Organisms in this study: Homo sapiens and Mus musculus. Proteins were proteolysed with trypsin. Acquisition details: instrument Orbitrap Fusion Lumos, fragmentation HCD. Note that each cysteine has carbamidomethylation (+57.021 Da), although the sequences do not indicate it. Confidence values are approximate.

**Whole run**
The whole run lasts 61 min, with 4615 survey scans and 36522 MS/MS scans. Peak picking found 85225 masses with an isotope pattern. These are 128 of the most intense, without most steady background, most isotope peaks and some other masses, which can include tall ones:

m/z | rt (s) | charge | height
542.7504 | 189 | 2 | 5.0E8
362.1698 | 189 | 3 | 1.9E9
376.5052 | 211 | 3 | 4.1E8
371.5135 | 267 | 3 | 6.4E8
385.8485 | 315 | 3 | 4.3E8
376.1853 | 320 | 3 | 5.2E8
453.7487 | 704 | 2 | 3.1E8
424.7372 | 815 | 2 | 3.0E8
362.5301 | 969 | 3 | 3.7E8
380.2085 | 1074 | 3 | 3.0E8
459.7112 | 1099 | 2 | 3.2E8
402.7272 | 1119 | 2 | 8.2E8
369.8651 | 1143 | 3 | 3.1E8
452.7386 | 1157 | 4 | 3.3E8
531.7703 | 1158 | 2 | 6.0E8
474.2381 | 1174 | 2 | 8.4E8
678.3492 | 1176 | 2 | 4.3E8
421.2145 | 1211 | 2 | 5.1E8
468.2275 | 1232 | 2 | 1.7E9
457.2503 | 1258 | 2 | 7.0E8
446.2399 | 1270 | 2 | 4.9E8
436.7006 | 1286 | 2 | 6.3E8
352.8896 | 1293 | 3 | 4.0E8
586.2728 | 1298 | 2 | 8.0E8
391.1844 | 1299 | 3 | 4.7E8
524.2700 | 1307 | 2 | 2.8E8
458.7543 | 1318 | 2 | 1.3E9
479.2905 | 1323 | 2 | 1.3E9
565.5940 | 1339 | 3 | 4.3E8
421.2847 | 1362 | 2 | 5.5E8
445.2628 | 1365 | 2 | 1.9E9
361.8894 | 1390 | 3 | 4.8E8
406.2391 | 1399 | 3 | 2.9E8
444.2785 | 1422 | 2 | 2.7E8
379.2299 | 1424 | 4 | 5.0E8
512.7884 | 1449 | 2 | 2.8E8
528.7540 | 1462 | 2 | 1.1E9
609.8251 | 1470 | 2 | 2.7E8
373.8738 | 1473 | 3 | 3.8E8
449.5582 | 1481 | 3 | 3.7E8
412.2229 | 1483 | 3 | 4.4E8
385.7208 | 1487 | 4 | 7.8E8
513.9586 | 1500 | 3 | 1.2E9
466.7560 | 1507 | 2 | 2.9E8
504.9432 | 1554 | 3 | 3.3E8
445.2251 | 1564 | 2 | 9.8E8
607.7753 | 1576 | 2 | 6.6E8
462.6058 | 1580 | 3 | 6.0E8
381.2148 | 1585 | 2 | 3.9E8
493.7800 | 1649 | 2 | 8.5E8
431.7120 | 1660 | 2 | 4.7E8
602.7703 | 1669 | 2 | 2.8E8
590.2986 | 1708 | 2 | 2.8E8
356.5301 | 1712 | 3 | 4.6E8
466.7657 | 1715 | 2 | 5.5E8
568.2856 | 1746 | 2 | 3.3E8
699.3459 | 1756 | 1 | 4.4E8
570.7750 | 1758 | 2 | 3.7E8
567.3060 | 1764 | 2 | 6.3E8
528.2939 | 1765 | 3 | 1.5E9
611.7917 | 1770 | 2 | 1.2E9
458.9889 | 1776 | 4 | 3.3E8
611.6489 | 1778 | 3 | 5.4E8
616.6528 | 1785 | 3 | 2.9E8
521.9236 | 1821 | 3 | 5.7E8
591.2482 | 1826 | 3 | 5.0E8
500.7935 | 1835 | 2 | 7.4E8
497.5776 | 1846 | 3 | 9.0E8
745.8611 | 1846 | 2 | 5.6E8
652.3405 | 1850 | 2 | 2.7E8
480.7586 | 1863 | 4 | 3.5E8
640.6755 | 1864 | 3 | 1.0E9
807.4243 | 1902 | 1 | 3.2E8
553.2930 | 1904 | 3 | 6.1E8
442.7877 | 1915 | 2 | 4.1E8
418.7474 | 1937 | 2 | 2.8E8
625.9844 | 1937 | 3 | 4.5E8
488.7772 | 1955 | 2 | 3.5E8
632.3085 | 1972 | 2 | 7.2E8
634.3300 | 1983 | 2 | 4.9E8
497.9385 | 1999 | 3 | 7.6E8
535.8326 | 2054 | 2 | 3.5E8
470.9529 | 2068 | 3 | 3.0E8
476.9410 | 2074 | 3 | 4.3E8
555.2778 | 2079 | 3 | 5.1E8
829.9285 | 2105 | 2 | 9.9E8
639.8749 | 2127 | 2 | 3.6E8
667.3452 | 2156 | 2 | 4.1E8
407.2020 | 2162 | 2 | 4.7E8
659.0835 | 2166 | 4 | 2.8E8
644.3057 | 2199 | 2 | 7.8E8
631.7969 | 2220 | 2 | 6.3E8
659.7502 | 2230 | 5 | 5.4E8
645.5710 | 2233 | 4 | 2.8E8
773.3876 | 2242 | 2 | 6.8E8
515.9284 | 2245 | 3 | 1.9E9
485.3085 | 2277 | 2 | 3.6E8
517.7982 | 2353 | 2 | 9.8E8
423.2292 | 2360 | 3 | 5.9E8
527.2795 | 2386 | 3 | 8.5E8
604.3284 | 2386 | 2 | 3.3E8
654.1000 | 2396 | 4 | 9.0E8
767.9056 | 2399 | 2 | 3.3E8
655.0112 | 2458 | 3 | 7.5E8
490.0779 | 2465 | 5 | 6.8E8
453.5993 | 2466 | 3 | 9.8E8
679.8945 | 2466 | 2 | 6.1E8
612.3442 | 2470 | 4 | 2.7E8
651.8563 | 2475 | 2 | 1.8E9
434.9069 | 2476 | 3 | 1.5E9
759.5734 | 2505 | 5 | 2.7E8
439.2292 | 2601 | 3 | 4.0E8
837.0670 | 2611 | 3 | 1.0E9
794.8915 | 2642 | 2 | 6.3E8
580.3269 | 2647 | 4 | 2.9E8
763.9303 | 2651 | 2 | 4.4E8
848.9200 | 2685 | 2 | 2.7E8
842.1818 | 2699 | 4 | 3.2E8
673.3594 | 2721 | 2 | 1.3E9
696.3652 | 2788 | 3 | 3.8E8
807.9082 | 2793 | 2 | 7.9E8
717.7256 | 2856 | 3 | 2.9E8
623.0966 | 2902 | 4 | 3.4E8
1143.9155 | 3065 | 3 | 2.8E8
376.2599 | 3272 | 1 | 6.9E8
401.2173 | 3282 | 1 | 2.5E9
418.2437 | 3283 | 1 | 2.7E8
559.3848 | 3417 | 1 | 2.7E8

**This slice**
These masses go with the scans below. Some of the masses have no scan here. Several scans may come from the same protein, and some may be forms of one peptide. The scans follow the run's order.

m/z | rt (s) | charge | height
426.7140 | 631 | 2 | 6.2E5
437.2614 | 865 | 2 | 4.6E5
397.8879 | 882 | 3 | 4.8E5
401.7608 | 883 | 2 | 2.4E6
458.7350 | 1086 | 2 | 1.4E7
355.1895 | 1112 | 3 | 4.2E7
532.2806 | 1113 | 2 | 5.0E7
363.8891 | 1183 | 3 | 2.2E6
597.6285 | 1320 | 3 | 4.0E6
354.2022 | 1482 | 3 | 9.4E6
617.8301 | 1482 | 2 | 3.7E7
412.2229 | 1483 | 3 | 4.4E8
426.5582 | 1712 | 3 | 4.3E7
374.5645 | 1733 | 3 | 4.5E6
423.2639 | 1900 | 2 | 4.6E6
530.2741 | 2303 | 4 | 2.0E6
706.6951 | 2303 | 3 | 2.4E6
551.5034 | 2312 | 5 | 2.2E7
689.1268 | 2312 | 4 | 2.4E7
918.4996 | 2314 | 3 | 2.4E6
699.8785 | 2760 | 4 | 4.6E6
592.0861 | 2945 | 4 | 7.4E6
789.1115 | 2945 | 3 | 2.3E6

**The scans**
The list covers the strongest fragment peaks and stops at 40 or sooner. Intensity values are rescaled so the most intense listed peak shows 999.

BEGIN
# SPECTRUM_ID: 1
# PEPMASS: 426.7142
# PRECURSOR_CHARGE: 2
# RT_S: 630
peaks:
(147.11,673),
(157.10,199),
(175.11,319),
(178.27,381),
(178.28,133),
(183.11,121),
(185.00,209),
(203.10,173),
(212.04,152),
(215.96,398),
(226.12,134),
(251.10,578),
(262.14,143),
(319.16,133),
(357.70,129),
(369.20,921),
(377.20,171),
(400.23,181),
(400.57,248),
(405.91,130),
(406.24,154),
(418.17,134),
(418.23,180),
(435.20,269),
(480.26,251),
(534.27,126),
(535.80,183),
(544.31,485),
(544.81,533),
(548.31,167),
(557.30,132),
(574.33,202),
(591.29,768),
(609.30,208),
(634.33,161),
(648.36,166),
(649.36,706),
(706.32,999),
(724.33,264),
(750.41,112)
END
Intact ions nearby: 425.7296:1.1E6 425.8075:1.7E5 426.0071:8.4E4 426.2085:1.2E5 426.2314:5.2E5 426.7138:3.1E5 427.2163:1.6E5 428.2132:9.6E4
Peptide candidates:
#1 DYRVGDK (very strong)
From: Unconventional myosin-Vc (MYO5C, Q9NQX4) (or a close relative)
Fragment ions: y1 (147.11), internal VG (157.10), a2 (251.10), y2 (262.14), y3 (319.16), y6 2+ (369.20), b3-NH3 (418.17), y4 (418.23), b3 (435.20), b4 (534.27), y5-NH3 (557.30), y5 (574.33), b5 (591.29), b6 (706.32)

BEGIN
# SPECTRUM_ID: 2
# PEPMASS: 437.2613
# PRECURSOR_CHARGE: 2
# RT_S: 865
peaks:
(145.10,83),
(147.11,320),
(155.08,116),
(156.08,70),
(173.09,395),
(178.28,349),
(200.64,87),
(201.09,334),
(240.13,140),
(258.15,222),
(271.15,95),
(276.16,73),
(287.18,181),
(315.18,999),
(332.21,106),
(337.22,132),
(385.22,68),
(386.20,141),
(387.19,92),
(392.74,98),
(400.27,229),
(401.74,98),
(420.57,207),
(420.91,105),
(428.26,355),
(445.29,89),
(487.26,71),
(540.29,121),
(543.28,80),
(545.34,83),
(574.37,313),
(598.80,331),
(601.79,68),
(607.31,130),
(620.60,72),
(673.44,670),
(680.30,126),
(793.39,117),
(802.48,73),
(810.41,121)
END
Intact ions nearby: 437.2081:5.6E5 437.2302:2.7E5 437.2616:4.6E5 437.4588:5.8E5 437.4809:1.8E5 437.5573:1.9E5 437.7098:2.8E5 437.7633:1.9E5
Peptide candidates:
#1 AEVARLSK (strong)
From: Unconventional myosin-Vc (MYO5C, Q9NQX4)
Fragment ions: y1 (147.11), a2 (173.09), b2 (201.09), y6 2+ (337.22), y7-H2O 2+ (392.74), y7 2+ (401.74), internal ARLS (428.26), y5 (574.37), y6 (673.44), y7 (802.48)

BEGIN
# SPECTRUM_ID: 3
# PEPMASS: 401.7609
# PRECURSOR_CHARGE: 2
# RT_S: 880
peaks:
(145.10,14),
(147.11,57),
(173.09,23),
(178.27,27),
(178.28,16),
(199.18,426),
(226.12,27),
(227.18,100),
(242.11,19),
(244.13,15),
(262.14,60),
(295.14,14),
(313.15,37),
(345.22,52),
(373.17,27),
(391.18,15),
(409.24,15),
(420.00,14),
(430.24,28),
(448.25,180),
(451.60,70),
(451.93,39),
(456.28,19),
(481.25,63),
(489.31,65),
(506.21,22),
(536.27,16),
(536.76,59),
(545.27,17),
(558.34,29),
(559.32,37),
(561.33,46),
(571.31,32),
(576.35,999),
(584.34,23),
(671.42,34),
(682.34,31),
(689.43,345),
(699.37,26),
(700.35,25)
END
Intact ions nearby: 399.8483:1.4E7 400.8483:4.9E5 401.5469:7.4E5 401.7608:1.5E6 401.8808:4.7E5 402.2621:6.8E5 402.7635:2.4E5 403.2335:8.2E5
Peptide candidates:
#1 ILSSVRK (strong)
From: Cell division control protein 6 homolog (CDC6, Q99741)
Fragment ions: y1 (147.11), a2 (199.18), b2 (227.18), y6 2+ (345.22), internal SSVR (430.24), y4 (489.31), y5-H2O (558.34), y5-NH3 (559.32), y5 (576.35), y6-H2O (671.42), y6 (689.43)

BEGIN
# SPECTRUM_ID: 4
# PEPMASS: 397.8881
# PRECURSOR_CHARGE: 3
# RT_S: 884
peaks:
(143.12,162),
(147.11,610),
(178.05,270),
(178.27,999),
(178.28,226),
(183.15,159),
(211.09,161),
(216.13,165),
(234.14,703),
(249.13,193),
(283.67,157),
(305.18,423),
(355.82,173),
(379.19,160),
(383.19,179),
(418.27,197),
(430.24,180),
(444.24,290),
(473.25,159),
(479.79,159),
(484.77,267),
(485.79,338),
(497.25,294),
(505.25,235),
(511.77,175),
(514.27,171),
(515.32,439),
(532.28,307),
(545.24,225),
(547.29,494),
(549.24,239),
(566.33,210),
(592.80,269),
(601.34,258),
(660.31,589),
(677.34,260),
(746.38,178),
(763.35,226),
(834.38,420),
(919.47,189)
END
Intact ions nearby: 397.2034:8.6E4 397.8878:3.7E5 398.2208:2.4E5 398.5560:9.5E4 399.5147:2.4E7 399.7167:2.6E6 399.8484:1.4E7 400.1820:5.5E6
Peptide candidates:
#1 KNRDYPLASK (very strong)
From: Inosine-5'-monophosphate dehydrogenase 2 (IMPDH2, P12268) (or a close relative)
Fragment ions: y1 (147.11), y2-H2O (216.13), y2 (234.14), b4-NH3 2+ (249.13), y3 (305.18), b6-NH3 2+ (379.19), y4 (418.27), b7 2+ (444.24), b4-NH3 (497.25), b4 (514.27), y5 (515.32), y9 2+ (532.28), internal NRDY (549.24), b5-NH3 (660.31), b5 (677.34)

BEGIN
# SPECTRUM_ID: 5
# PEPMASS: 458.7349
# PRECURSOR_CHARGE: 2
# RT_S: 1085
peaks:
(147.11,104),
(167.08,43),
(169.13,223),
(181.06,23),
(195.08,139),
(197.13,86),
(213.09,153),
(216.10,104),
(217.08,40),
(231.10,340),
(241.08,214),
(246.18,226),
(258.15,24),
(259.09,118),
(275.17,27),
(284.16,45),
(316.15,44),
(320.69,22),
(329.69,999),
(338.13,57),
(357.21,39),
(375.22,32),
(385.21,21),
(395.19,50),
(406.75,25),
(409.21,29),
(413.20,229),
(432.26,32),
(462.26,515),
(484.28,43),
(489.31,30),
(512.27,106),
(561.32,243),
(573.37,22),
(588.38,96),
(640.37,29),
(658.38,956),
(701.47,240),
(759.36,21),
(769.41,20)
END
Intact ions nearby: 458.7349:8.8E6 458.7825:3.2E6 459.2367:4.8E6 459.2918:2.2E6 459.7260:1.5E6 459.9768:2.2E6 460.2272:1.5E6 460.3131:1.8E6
Peptide candidates:
#1 EEPVSEVK (very strong)
From: Formin-binding protein 4 (FNBP4, Q8N3X1)
Fragment ions: y1 (147.11), internal PV-CO (169.13), internal PV (197.13), internal SE (217.08), a2 (231.10), b2-H2O (241.08), y2 (246.18), b2 (259.09), internal PVS (284.16), internal VSE (316.15), y6-H2O 2+ (320.69), y6 2+ (329.69), b3-H2O (338.13), y3-H2O (357.21), y3 (375.22), y7-H2O 2+ (385.21), internal EPVS (413.20), y4 (462.26), internal PVSEV (512.27), y5 (561.32), y6-H2O (640.37), y6 (658.38), y7-H2O (769.41)

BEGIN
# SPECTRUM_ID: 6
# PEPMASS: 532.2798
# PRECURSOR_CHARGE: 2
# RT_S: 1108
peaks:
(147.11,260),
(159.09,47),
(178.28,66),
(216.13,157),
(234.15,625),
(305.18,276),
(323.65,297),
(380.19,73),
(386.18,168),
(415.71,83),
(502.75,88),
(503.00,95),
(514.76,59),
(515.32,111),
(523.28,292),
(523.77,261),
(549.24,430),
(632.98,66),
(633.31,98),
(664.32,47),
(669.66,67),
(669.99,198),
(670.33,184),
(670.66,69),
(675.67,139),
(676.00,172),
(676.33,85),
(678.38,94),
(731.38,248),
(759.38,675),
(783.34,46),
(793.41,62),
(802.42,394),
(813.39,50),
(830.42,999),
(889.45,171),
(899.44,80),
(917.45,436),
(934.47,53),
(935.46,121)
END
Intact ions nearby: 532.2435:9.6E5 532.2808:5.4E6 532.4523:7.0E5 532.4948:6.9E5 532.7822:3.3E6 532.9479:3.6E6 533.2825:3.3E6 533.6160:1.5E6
Relative to scan 4, this peptide measures about 128.10 Da lighter. Recurring here: scan 4's y1, y2, y3 and y5. Shifted by that mass, divided by the ion's charge: scan 4's b4 to 386.18 (b3 here), b5 to 549.24 (b4 here), b7 2+ to 380.19 (b6 2+ here).
Peptide candidates:
#1 NRDYPLASK (very strong)
From: Inosine-5'-monophosphate dehydrogenase 2 (IMPDH2, P12268) (or a close relative)
Fragment ions: y1 (147.11), y2-H2O (216.13), y2 (234.15), y3 (305.18), b5 2+ (323.65), b6 2+ (380.19), b3 (386.18), b7 2+ (415.71), y5 (515.32), parent-H2O 2+ (523.28), parent-NH3 2+ (523.77), b4 (549.24), y6 (678.38), a6 (731.38), b6 (759.38), y7 (793.41), a7 (802.42), b7-NH3 (813.39), b7 (830.42), a8 (889.45), b8-H2O (899.44), b8 (917.45)

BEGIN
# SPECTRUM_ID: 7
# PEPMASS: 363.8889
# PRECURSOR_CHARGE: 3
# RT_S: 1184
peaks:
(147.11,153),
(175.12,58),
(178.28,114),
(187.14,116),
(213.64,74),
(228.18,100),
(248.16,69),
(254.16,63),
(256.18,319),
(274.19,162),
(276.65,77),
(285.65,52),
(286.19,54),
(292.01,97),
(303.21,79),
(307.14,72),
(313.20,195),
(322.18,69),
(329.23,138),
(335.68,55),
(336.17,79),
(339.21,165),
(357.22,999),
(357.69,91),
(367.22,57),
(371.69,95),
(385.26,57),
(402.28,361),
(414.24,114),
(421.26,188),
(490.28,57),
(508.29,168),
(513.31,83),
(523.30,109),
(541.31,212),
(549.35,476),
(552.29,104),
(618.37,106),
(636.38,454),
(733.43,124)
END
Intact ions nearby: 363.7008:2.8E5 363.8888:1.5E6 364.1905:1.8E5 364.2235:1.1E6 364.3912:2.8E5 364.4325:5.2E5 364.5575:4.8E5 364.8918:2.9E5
Peptide candidates:
#1 RVTPSFVRK (very strong)
From: Unconventional myosin-Vc (MYO5C, Q9NQX4)
Fragment ions: y1 (147.11), a2 (228.18), b2 (256.18), y2-NH3 (286.19), y2 (303.21), a3 (329.23), b3-H2O (339.21), b3 (357.22), y6 2+ (367.22), y3-NH3 (385.26), y3 (402.28), internal SFVR (490.28), a5 (513.31), b5-H2O (523.30), b5 (541.31), y4 (549.35), y5-H2O (618.37), y5 (636.38), y6 (733.43)

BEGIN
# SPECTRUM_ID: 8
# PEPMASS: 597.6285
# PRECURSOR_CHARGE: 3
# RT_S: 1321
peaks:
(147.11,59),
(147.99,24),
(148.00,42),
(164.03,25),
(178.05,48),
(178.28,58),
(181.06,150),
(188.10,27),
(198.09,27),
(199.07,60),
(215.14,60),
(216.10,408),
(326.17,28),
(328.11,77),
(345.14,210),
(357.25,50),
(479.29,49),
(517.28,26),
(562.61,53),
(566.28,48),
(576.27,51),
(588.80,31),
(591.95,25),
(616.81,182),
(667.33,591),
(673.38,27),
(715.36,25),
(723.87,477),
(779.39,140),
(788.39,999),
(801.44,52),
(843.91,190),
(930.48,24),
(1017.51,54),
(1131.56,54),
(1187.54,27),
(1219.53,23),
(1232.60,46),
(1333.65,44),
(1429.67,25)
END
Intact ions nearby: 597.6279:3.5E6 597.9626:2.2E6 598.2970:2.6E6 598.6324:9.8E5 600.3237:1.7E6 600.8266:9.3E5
Peptide candidates:
#1 SQEITTNSEQRCPLK (very strong)
From: Cell division control protein 6 homolog (CDC6, Q99741)
Fragment ions: y1 (147.11), a2 (188.10), b2-H2O (198.09), b2-NH3 (199.07), internal IT (215.14), b2 (216.10), b3-NH3 (328.11), b3 (345.14), y3 (357.25), y4 (517.28), y9 2+ (566.28), parent-NH3 3+ (591.95), y10 2+ (616.81), y11 2+ (667.33), y5 (673.38), y12-NH3 2+ (715.36), y12 2+ (723.87), y13-H2O 2+ (779.39), y13 2+ (788.39), y6 (801.44), y14-NH3 2+ (843.91), y7 (930.48), y8 (1017.51), y9 (1131.56), y10 (1232.60), y11 (1333.65)

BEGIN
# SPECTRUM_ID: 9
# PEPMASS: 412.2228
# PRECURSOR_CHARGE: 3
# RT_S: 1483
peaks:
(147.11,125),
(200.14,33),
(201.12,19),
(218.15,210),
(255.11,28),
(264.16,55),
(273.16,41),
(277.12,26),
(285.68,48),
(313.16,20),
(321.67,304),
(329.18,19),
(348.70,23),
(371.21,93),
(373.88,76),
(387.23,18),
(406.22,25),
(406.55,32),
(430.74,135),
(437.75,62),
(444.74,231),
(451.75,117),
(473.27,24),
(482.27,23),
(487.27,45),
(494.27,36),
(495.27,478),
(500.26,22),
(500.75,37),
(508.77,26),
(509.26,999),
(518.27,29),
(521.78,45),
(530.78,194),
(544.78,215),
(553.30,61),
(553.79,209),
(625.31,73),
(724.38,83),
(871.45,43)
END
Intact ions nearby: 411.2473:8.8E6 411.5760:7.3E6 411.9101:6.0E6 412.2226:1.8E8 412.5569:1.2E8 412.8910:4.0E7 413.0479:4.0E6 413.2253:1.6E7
Peptide candidates:
#1 DRVRDVFEAK (very strong)
From: Inosine-5'-monophosphate dehydrogenase 2 (IMPDH2, P12268)
Fragment ions: y1 (147.11), y2-H2O (200.14), y2-NH3 (201.12), y2 (218.15), b2-NH3 (255.11), b4 2+ (264.16), internal FE (277.12), b5-NH3 2+ (313.16), b5 2+ (321.67), y3-H2O (329.18), b3 (371.21), y9 3+ (373.88), parent-H2O 3+ (406.22), parent-NH3 3+ (406.55), b7 2+ (444.74), y8 2+ (482.27), y4 (494.27), b8-H2O 2+ (500.26), b8-NH3 2+ (500.75), b8 2+ (509.26), b9 2+ (544.78), b5-NH3 (625.31), b6-NH3 (724.38), b7-NH3 (871.45)

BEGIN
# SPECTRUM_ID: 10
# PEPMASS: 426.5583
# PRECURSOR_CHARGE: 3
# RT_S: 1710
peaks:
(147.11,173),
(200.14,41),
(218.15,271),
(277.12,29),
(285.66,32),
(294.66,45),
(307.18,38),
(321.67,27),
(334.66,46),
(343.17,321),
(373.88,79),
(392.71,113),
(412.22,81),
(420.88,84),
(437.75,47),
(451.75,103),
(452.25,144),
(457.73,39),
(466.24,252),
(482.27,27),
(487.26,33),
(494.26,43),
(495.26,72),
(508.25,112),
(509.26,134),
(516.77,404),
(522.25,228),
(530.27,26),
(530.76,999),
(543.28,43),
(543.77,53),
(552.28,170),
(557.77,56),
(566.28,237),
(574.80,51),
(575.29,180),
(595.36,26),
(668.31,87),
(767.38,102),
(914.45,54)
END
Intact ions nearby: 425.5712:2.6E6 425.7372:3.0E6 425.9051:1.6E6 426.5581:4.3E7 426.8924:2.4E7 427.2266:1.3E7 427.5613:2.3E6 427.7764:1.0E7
Against scan 9, this peptide measures about 43.01 Da heavier. Recurring here: that scan's y1, y2, y4, y8 2+ and y9 3+. Shifted by that mass, divided by the ion's charge: that scan's b4 2+ to 285.66, b5 2+ to 343.17, b7 2+ to 466.24, b8 2+ to 530.76, b9 2+ to 566.28.
Peptide candidates:
#1 (carb)-DRVRDVFEAK (moderate)
From: Inosine-5'-monophosphate dehydrogenase 2 (IMPDH2, P12268), if the peptide is right
Fragment ions: y1 (147.11), y2-H2O (200.14), y2 (218.15), internal FE (277.12), b4 2+ (285.66), b5-NH3 2+ (334.66), b5 2+ (343.17), y9 3+ (373.88), b6 2+ (392.71), parent-NH3 3+ (420.88), b7-NH3 2+ (457.73), b7 2+ (466.24), y8 2+ (482.27), y4 (494.26), b8-NH3 2+ (522.25), b8 2+ (530.76), b9-NH3 2+ (557.77), b9 2+ (566.28), b5-NH3 (668.31), b6-NH3 (767.38), b7-NH3 (914.45)

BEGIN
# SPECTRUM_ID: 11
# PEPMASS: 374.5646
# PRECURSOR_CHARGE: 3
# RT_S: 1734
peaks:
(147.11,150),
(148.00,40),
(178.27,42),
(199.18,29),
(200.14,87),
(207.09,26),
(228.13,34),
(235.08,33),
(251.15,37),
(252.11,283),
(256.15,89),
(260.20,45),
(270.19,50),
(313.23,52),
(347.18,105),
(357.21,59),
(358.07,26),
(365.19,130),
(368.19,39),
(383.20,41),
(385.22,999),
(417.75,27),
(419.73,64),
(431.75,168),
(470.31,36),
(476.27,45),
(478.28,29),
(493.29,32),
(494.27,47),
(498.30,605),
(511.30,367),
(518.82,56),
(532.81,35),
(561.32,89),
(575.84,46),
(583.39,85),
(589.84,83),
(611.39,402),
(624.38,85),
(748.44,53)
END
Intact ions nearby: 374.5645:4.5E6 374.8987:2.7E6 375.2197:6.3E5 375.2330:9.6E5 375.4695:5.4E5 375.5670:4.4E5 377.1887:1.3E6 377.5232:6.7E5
Peptide candidates:
#1 RIDIIHNLK (very strong)
From: YEATS domain-containing protein 2 (YEATS2, Q9ULM3)
Fragment ions: y1 (147.11), internal NL-CO (200.14), internal NL (228.13), internal IH (251.15), internal HN (252.11), y4 2+ (256.15), y2 (260.20), b2 (270.19), y3-NH3 (357.21), internal IHN (365.19), b3-NH3 (368.19), b3 (385.22), b7 2+ (431.75), a4 (470.31), internal IIHN (478.28), y4-H2O (493.29), y4-NH3 (494.27), b4 (498.30), y4 (511.30), a5 (583.39), b5 (611.39), y5 (624.38), b6 (748.44)

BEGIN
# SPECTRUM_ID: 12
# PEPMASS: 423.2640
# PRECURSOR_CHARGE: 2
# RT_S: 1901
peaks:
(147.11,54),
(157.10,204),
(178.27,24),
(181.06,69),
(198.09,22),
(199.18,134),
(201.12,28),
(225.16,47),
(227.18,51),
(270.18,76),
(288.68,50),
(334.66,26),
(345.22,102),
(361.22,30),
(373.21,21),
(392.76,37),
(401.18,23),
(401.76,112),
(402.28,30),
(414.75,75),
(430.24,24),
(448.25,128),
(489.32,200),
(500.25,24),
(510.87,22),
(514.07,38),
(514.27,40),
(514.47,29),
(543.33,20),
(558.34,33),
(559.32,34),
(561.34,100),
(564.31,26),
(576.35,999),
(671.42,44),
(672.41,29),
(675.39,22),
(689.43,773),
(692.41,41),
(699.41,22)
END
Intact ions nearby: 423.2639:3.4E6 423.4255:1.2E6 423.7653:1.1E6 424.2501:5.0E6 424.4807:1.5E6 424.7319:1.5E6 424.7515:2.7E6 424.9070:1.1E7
Compared with scan 3, the neutral mass is about 43.01 Da heavier. Shared peaks include that scan's y1, y4, y5, y6 and y6 2+. Shifted by that mass: scan 3's b2 to 270.18.
Peptide candidates:
#1 (carb)-ILSSVRK (moderate)
From: Cell division control protein 6 homolog (CDC6, Q99741), if the peptide is right
Fragment ions: y1 (147.11), b1 (157.10), internal LS (201.12), b2 (270.18), y5 2+ (288.68), y6 2+ (345.22), y3 (402.28), parent-NH3 2+ (414.75), internal SSVR (430.24), y4 (489.32), y5-H2O (558.34), y5-NH3 (559.32), y5 (576.35), y6-H2O (671.42), y6-NH3 (672.41), y6 (689.43), b6 (699.41)

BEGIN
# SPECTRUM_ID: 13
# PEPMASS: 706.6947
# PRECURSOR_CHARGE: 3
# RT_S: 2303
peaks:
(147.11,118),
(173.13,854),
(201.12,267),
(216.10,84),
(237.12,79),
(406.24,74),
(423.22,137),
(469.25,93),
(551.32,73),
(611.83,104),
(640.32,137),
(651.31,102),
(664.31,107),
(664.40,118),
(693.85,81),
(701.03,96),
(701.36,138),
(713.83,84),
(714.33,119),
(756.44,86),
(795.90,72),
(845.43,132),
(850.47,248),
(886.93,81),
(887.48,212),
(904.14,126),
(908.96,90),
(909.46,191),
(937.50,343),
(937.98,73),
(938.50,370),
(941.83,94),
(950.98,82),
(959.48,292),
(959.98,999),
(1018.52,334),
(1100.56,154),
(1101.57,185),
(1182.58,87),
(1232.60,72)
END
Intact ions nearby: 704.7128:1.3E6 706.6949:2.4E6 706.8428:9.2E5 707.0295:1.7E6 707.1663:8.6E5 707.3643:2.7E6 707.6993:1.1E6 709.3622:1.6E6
Peptide candidates:
#1 SLTQVRAMMYSGELKFEK (very strong)
From: Inosine-5'-monophosphate dehydrogenase 2 (IMPDH2, P12268)
Fragment ions: y1 (147.11), a2 (173.13), b2 (201.12), y3 (423.22), y8 2+ (469.25), y4 (551.32), y5 (664.40), parent-NH3 3+ (701.03), parent-NH3 3+ isotope (701.36), b7 (756.44), y7 (850.47), b8 (887.48), y15 2+ (908.96), y15 2+ isotope (909.46), y8 (937.50), y8 isotope (938.50), y16-NH3 2+ (950.98), y16 2+ (959.48), b9 (1018.52), y9 (1100.56), y9 isotope (1101.57)

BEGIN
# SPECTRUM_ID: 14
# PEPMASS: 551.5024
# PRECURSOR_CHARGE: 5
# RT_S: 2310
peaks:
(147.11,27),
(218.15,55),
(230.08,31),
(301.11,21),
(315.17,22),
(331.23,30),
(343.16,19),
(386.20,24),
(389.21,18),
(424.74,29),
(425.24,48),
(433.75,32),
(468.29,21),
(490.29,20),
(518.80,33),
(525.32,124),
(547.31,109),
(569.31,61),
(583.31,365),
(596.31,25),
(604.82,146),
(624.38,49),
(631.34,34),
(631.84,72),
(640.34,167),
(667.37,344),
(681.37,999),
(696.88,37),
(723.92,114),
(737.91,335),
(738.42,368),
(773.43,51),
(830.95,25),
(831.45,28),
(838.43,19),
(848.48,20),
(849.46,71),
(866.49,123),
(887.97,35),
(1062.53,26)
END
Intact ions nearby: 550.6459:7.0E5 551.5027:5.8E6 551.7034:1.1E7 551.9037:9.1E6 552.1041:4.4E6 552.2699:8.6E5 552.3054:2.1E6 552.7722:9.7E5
Peptide candidates:
#1 VSEYARRFGVPVIADGGIQNVGHIAK (very strong)
From: Inosine-5'-monophosphate dehydrogenase 2 (IMPDH2, P12268)
Fragment ions: y1 (147.11), y2 (218.15), internal DGG (230.08), internal ADGG (301.11), y3 (331.23), internal DGGI (343.16), b10 3+ (389.21), y8-NH3 2+ (425.24), y8 2+ (433.75), y4 (468.29), y9 2+ (490.29), y10 2+ (518.80), y5 (525.32), y11 2+ (547.31), b10 2+ (583.31), y12-NH3 2+ (596.31), y12 2+ (604.82), y6 (624.38), y13-H2O 2+ (631.34), b11 2+ (631.84), y13 2+ (640.34), b12 2+ (681.37), y14 2+ (696.88), b13 2+ (737.91), b13 2+ isotope (738.42), b14 2+ (773.43), b15 2+ (830.95), b15 2+ isotope (831.45), y8-NH3 (849.46), y8 (866.49), b17 2+ (887.97)

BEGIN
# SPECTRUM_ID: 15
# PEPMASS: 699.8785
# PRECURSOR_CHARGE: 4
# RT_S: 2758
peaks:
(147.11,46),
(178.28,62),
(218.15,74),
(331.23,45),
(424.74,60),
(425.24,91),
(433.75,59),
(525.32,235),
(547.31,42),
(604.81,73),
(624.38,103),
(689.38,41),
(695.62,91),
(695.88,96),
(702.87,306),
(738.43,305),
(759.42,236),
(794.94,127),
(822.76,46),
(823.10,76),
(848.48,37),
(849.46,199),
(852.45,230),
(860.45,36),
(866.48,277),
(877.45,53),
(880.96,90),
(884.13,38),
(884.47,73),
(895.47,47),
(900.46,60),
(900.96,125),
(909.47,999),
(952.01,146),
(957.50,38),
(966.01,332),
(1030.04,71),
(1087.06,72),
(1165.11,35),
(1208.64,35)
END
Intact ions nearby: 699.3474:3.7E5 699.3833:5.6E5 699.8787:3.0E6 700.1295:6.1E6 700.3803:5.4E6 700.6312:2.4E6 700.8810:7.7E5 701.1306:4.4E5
Against scan 14, the neutral mass is about 43.01 Da heavier. Shared peaks include that scan's y1, y2, y3, y5, y6, y8, y8 2+ and y11 2+. Shifted by that mass, divided by the ion's charge: scan 14's b10 2+ to 604.81, b12 2+ to 702.87, b13 2+ to 759.42, b14 2+ to 794.94, b15 2+ to 852.45.
Peptide candidates:
#1 (carb)-VSEYARRFGVPVIADGGIQNVGHIAK (moderate)
From: Inosine-5'-monophosphate dehydrogenase 2 (IMPDH2, P12268), if the peptide is right
Fragment ions: y1 (147.11), y2 (218.15), y3 (331.23), y8-NH3 2+ (425.24), y8 2+ (433.75), y5 (525.32), y11 2+ (547.31), b10 2+ (604.81), y6 (624.38), parent-NH3 4+ (695.62), parent-NH3 4+ isotope (695.88), b12 2+ (702.87), y7 (738.43), b13 2+ (759.42), b14 2+ (794.94), b23 3+ (822.76), b23 3+ isotope (823.10), y8-NH3 (849.46), b15 2+ (852.45), b24 3+ (860.45), y8 (866.48), b16 2+ (880.96), b25 3+ (884.13), b25 3+ isotope (884.47), b17-H2O 2+ (900.46), b17-NH3 2+ (900.96), b17 2+ (909.47), b18-NH3 2+ (957.50), b18 2+ (966.01), b19 2+ (1030.04), b20 2+ (1087.06), b22 2+ (1165.11)

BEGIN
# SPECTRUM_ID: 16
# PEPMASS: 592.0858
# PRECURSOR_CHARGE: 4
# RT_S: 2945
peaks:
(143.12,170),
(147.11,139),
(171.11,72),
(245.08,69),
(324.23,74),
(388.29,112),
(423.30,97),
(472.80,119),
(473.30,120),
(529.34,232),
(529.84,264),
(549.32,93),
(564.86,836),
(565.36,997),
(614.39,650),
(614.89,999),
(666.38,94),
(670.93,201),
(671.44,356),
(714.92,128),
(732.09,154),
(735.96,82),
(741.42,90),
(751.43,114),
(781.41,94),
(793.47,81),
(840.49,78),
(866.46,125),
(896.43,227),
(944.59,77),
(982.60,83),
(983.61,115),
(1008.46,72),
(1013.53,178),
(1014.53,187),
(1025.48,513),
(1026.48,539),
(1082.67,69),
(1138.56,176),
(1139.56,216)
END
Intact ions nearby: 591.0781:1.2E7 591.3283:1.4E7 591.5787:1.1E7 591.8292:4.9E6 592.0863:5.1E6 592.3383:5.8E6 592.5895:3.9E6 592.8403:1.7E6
Peptide candidates:
#1 LPIVNEDDELVAIIARTDLKK (strong)
From: Inosine-5'-monophosphate dehydrogenase 2 (IMPDH2, P12268)
Fragment ions: internal VA-CO (143.12), y1 (147.11), internal VA (171.11), internal ED (245.08), b3 (324.23), y3 (388.29), b4 (423.30), y8 2+ (472.80), y8 2+ isotope (473.30), y9 2+ (529.34), y9 2+ isotope (529.84), y10 2+ (564.86), y10 2+ isotope (565.36), y11 2+ (614.39), b6 (666.38), y12 2+ (670.93), b7 (781.41), b8 (896.43), y8 (944.59), b9 (1025.48), b9 isotope (1026.48), b10 (1138.56), b10 isotope (1139.56)

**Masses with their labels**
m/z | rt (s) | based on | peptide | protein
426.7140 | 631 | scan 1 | DYRVGDK | MYO5C (or a close relative)
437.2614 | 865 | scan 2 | AEVARLSK | MYO5C
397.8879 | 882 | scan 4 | KNRDYPLASK | IMPDH2 (or a close relative)
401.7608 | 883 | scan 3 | ILSSVRK | CDC6
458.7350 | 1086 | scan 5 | EEPVSEVK | FNBP4
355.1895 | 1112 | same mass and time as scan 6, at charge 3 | NRDYPLASK | IMPDH2 (or a close relative)
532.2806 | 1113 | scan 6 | NRDYPLASK | IMPDH2 (or a close relative)
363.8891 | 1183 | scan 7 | RVTPSFVRK | MYO5C
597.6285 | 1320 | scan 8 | SQEITTNSEQRCPLK | CDC6
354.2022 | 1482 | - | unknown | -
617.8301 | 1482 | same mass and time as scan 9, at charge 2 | DRVRDVFEAK | IMPDH2
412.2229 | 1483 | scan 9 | DRVRDVFEAK | IMPDH2
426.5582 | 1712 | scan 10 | (carb)-DRVRDVFEAK (uncertain) | IMPDH2, if the peptide is right
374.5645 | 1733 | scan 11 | RIDIIHNLK | YEATS2
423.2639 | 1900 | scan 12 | (carb)-ILSSVRK (uncertain) | CDC6, if the peptide is right
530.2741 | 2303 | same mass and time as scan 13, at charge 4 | SLTQVRAMMYSGELKFEK | IMPDH2
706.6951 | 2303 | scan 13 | SLTQVRAMMYSGELKFEK | IMPDH2
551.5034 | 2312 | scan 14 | VSEYARRFGVPVIADGGIQNVGHIAK | IMPDH2
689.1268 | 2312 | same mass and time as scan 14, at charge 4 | VSEYARRFGVPVIADGGIQNVGHIAK | IMPDH2
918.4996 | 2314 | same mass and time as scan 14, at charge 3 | VSEYARRFGVPVIADGGIQNVGHIAK | IMPDH2
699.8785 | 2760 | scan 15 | (carb)-VSEYARRFGVPVIADGGIQNVGHIAK (uncertain) | IMPDH2, if the peptide is right
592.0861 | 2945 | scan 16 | LPIVNEDDELVAIIARTDLKK | IMPDH2
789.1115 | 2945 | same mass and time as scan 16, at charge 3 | LPIVNEDDELVAIIARTDLKK | IMPDH2

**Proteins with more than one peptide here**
- Scans 1, 2 and 7: 3 peptides of Unconventional myosin-Vc (MYO5C, Q9NQX4). These scans cover residues 30-36, 1059-1066 and 1682-1690 of its 1742 residues. 1 of the peptides could also come from a close relative.
- Scans 3 and 8: 2 peptides of Cell division control protein 6 homolog (CDC6, Q99741). These scans cover residues 120-141 of its 560 residues. Scan 12 may belong here too.
- Scans 4, 6, 9, 13, 14 and 16: 6 peptides of Inosine-5'-monophosphate dehydrogenase 2 (IMPDH2, P12268). These scans cover residues 125-134, 209-238, 350-375 and 475-492 of its 514 residues. 2 of the peptides could also come from a close relative. Scans 10 and 15 may belong here too.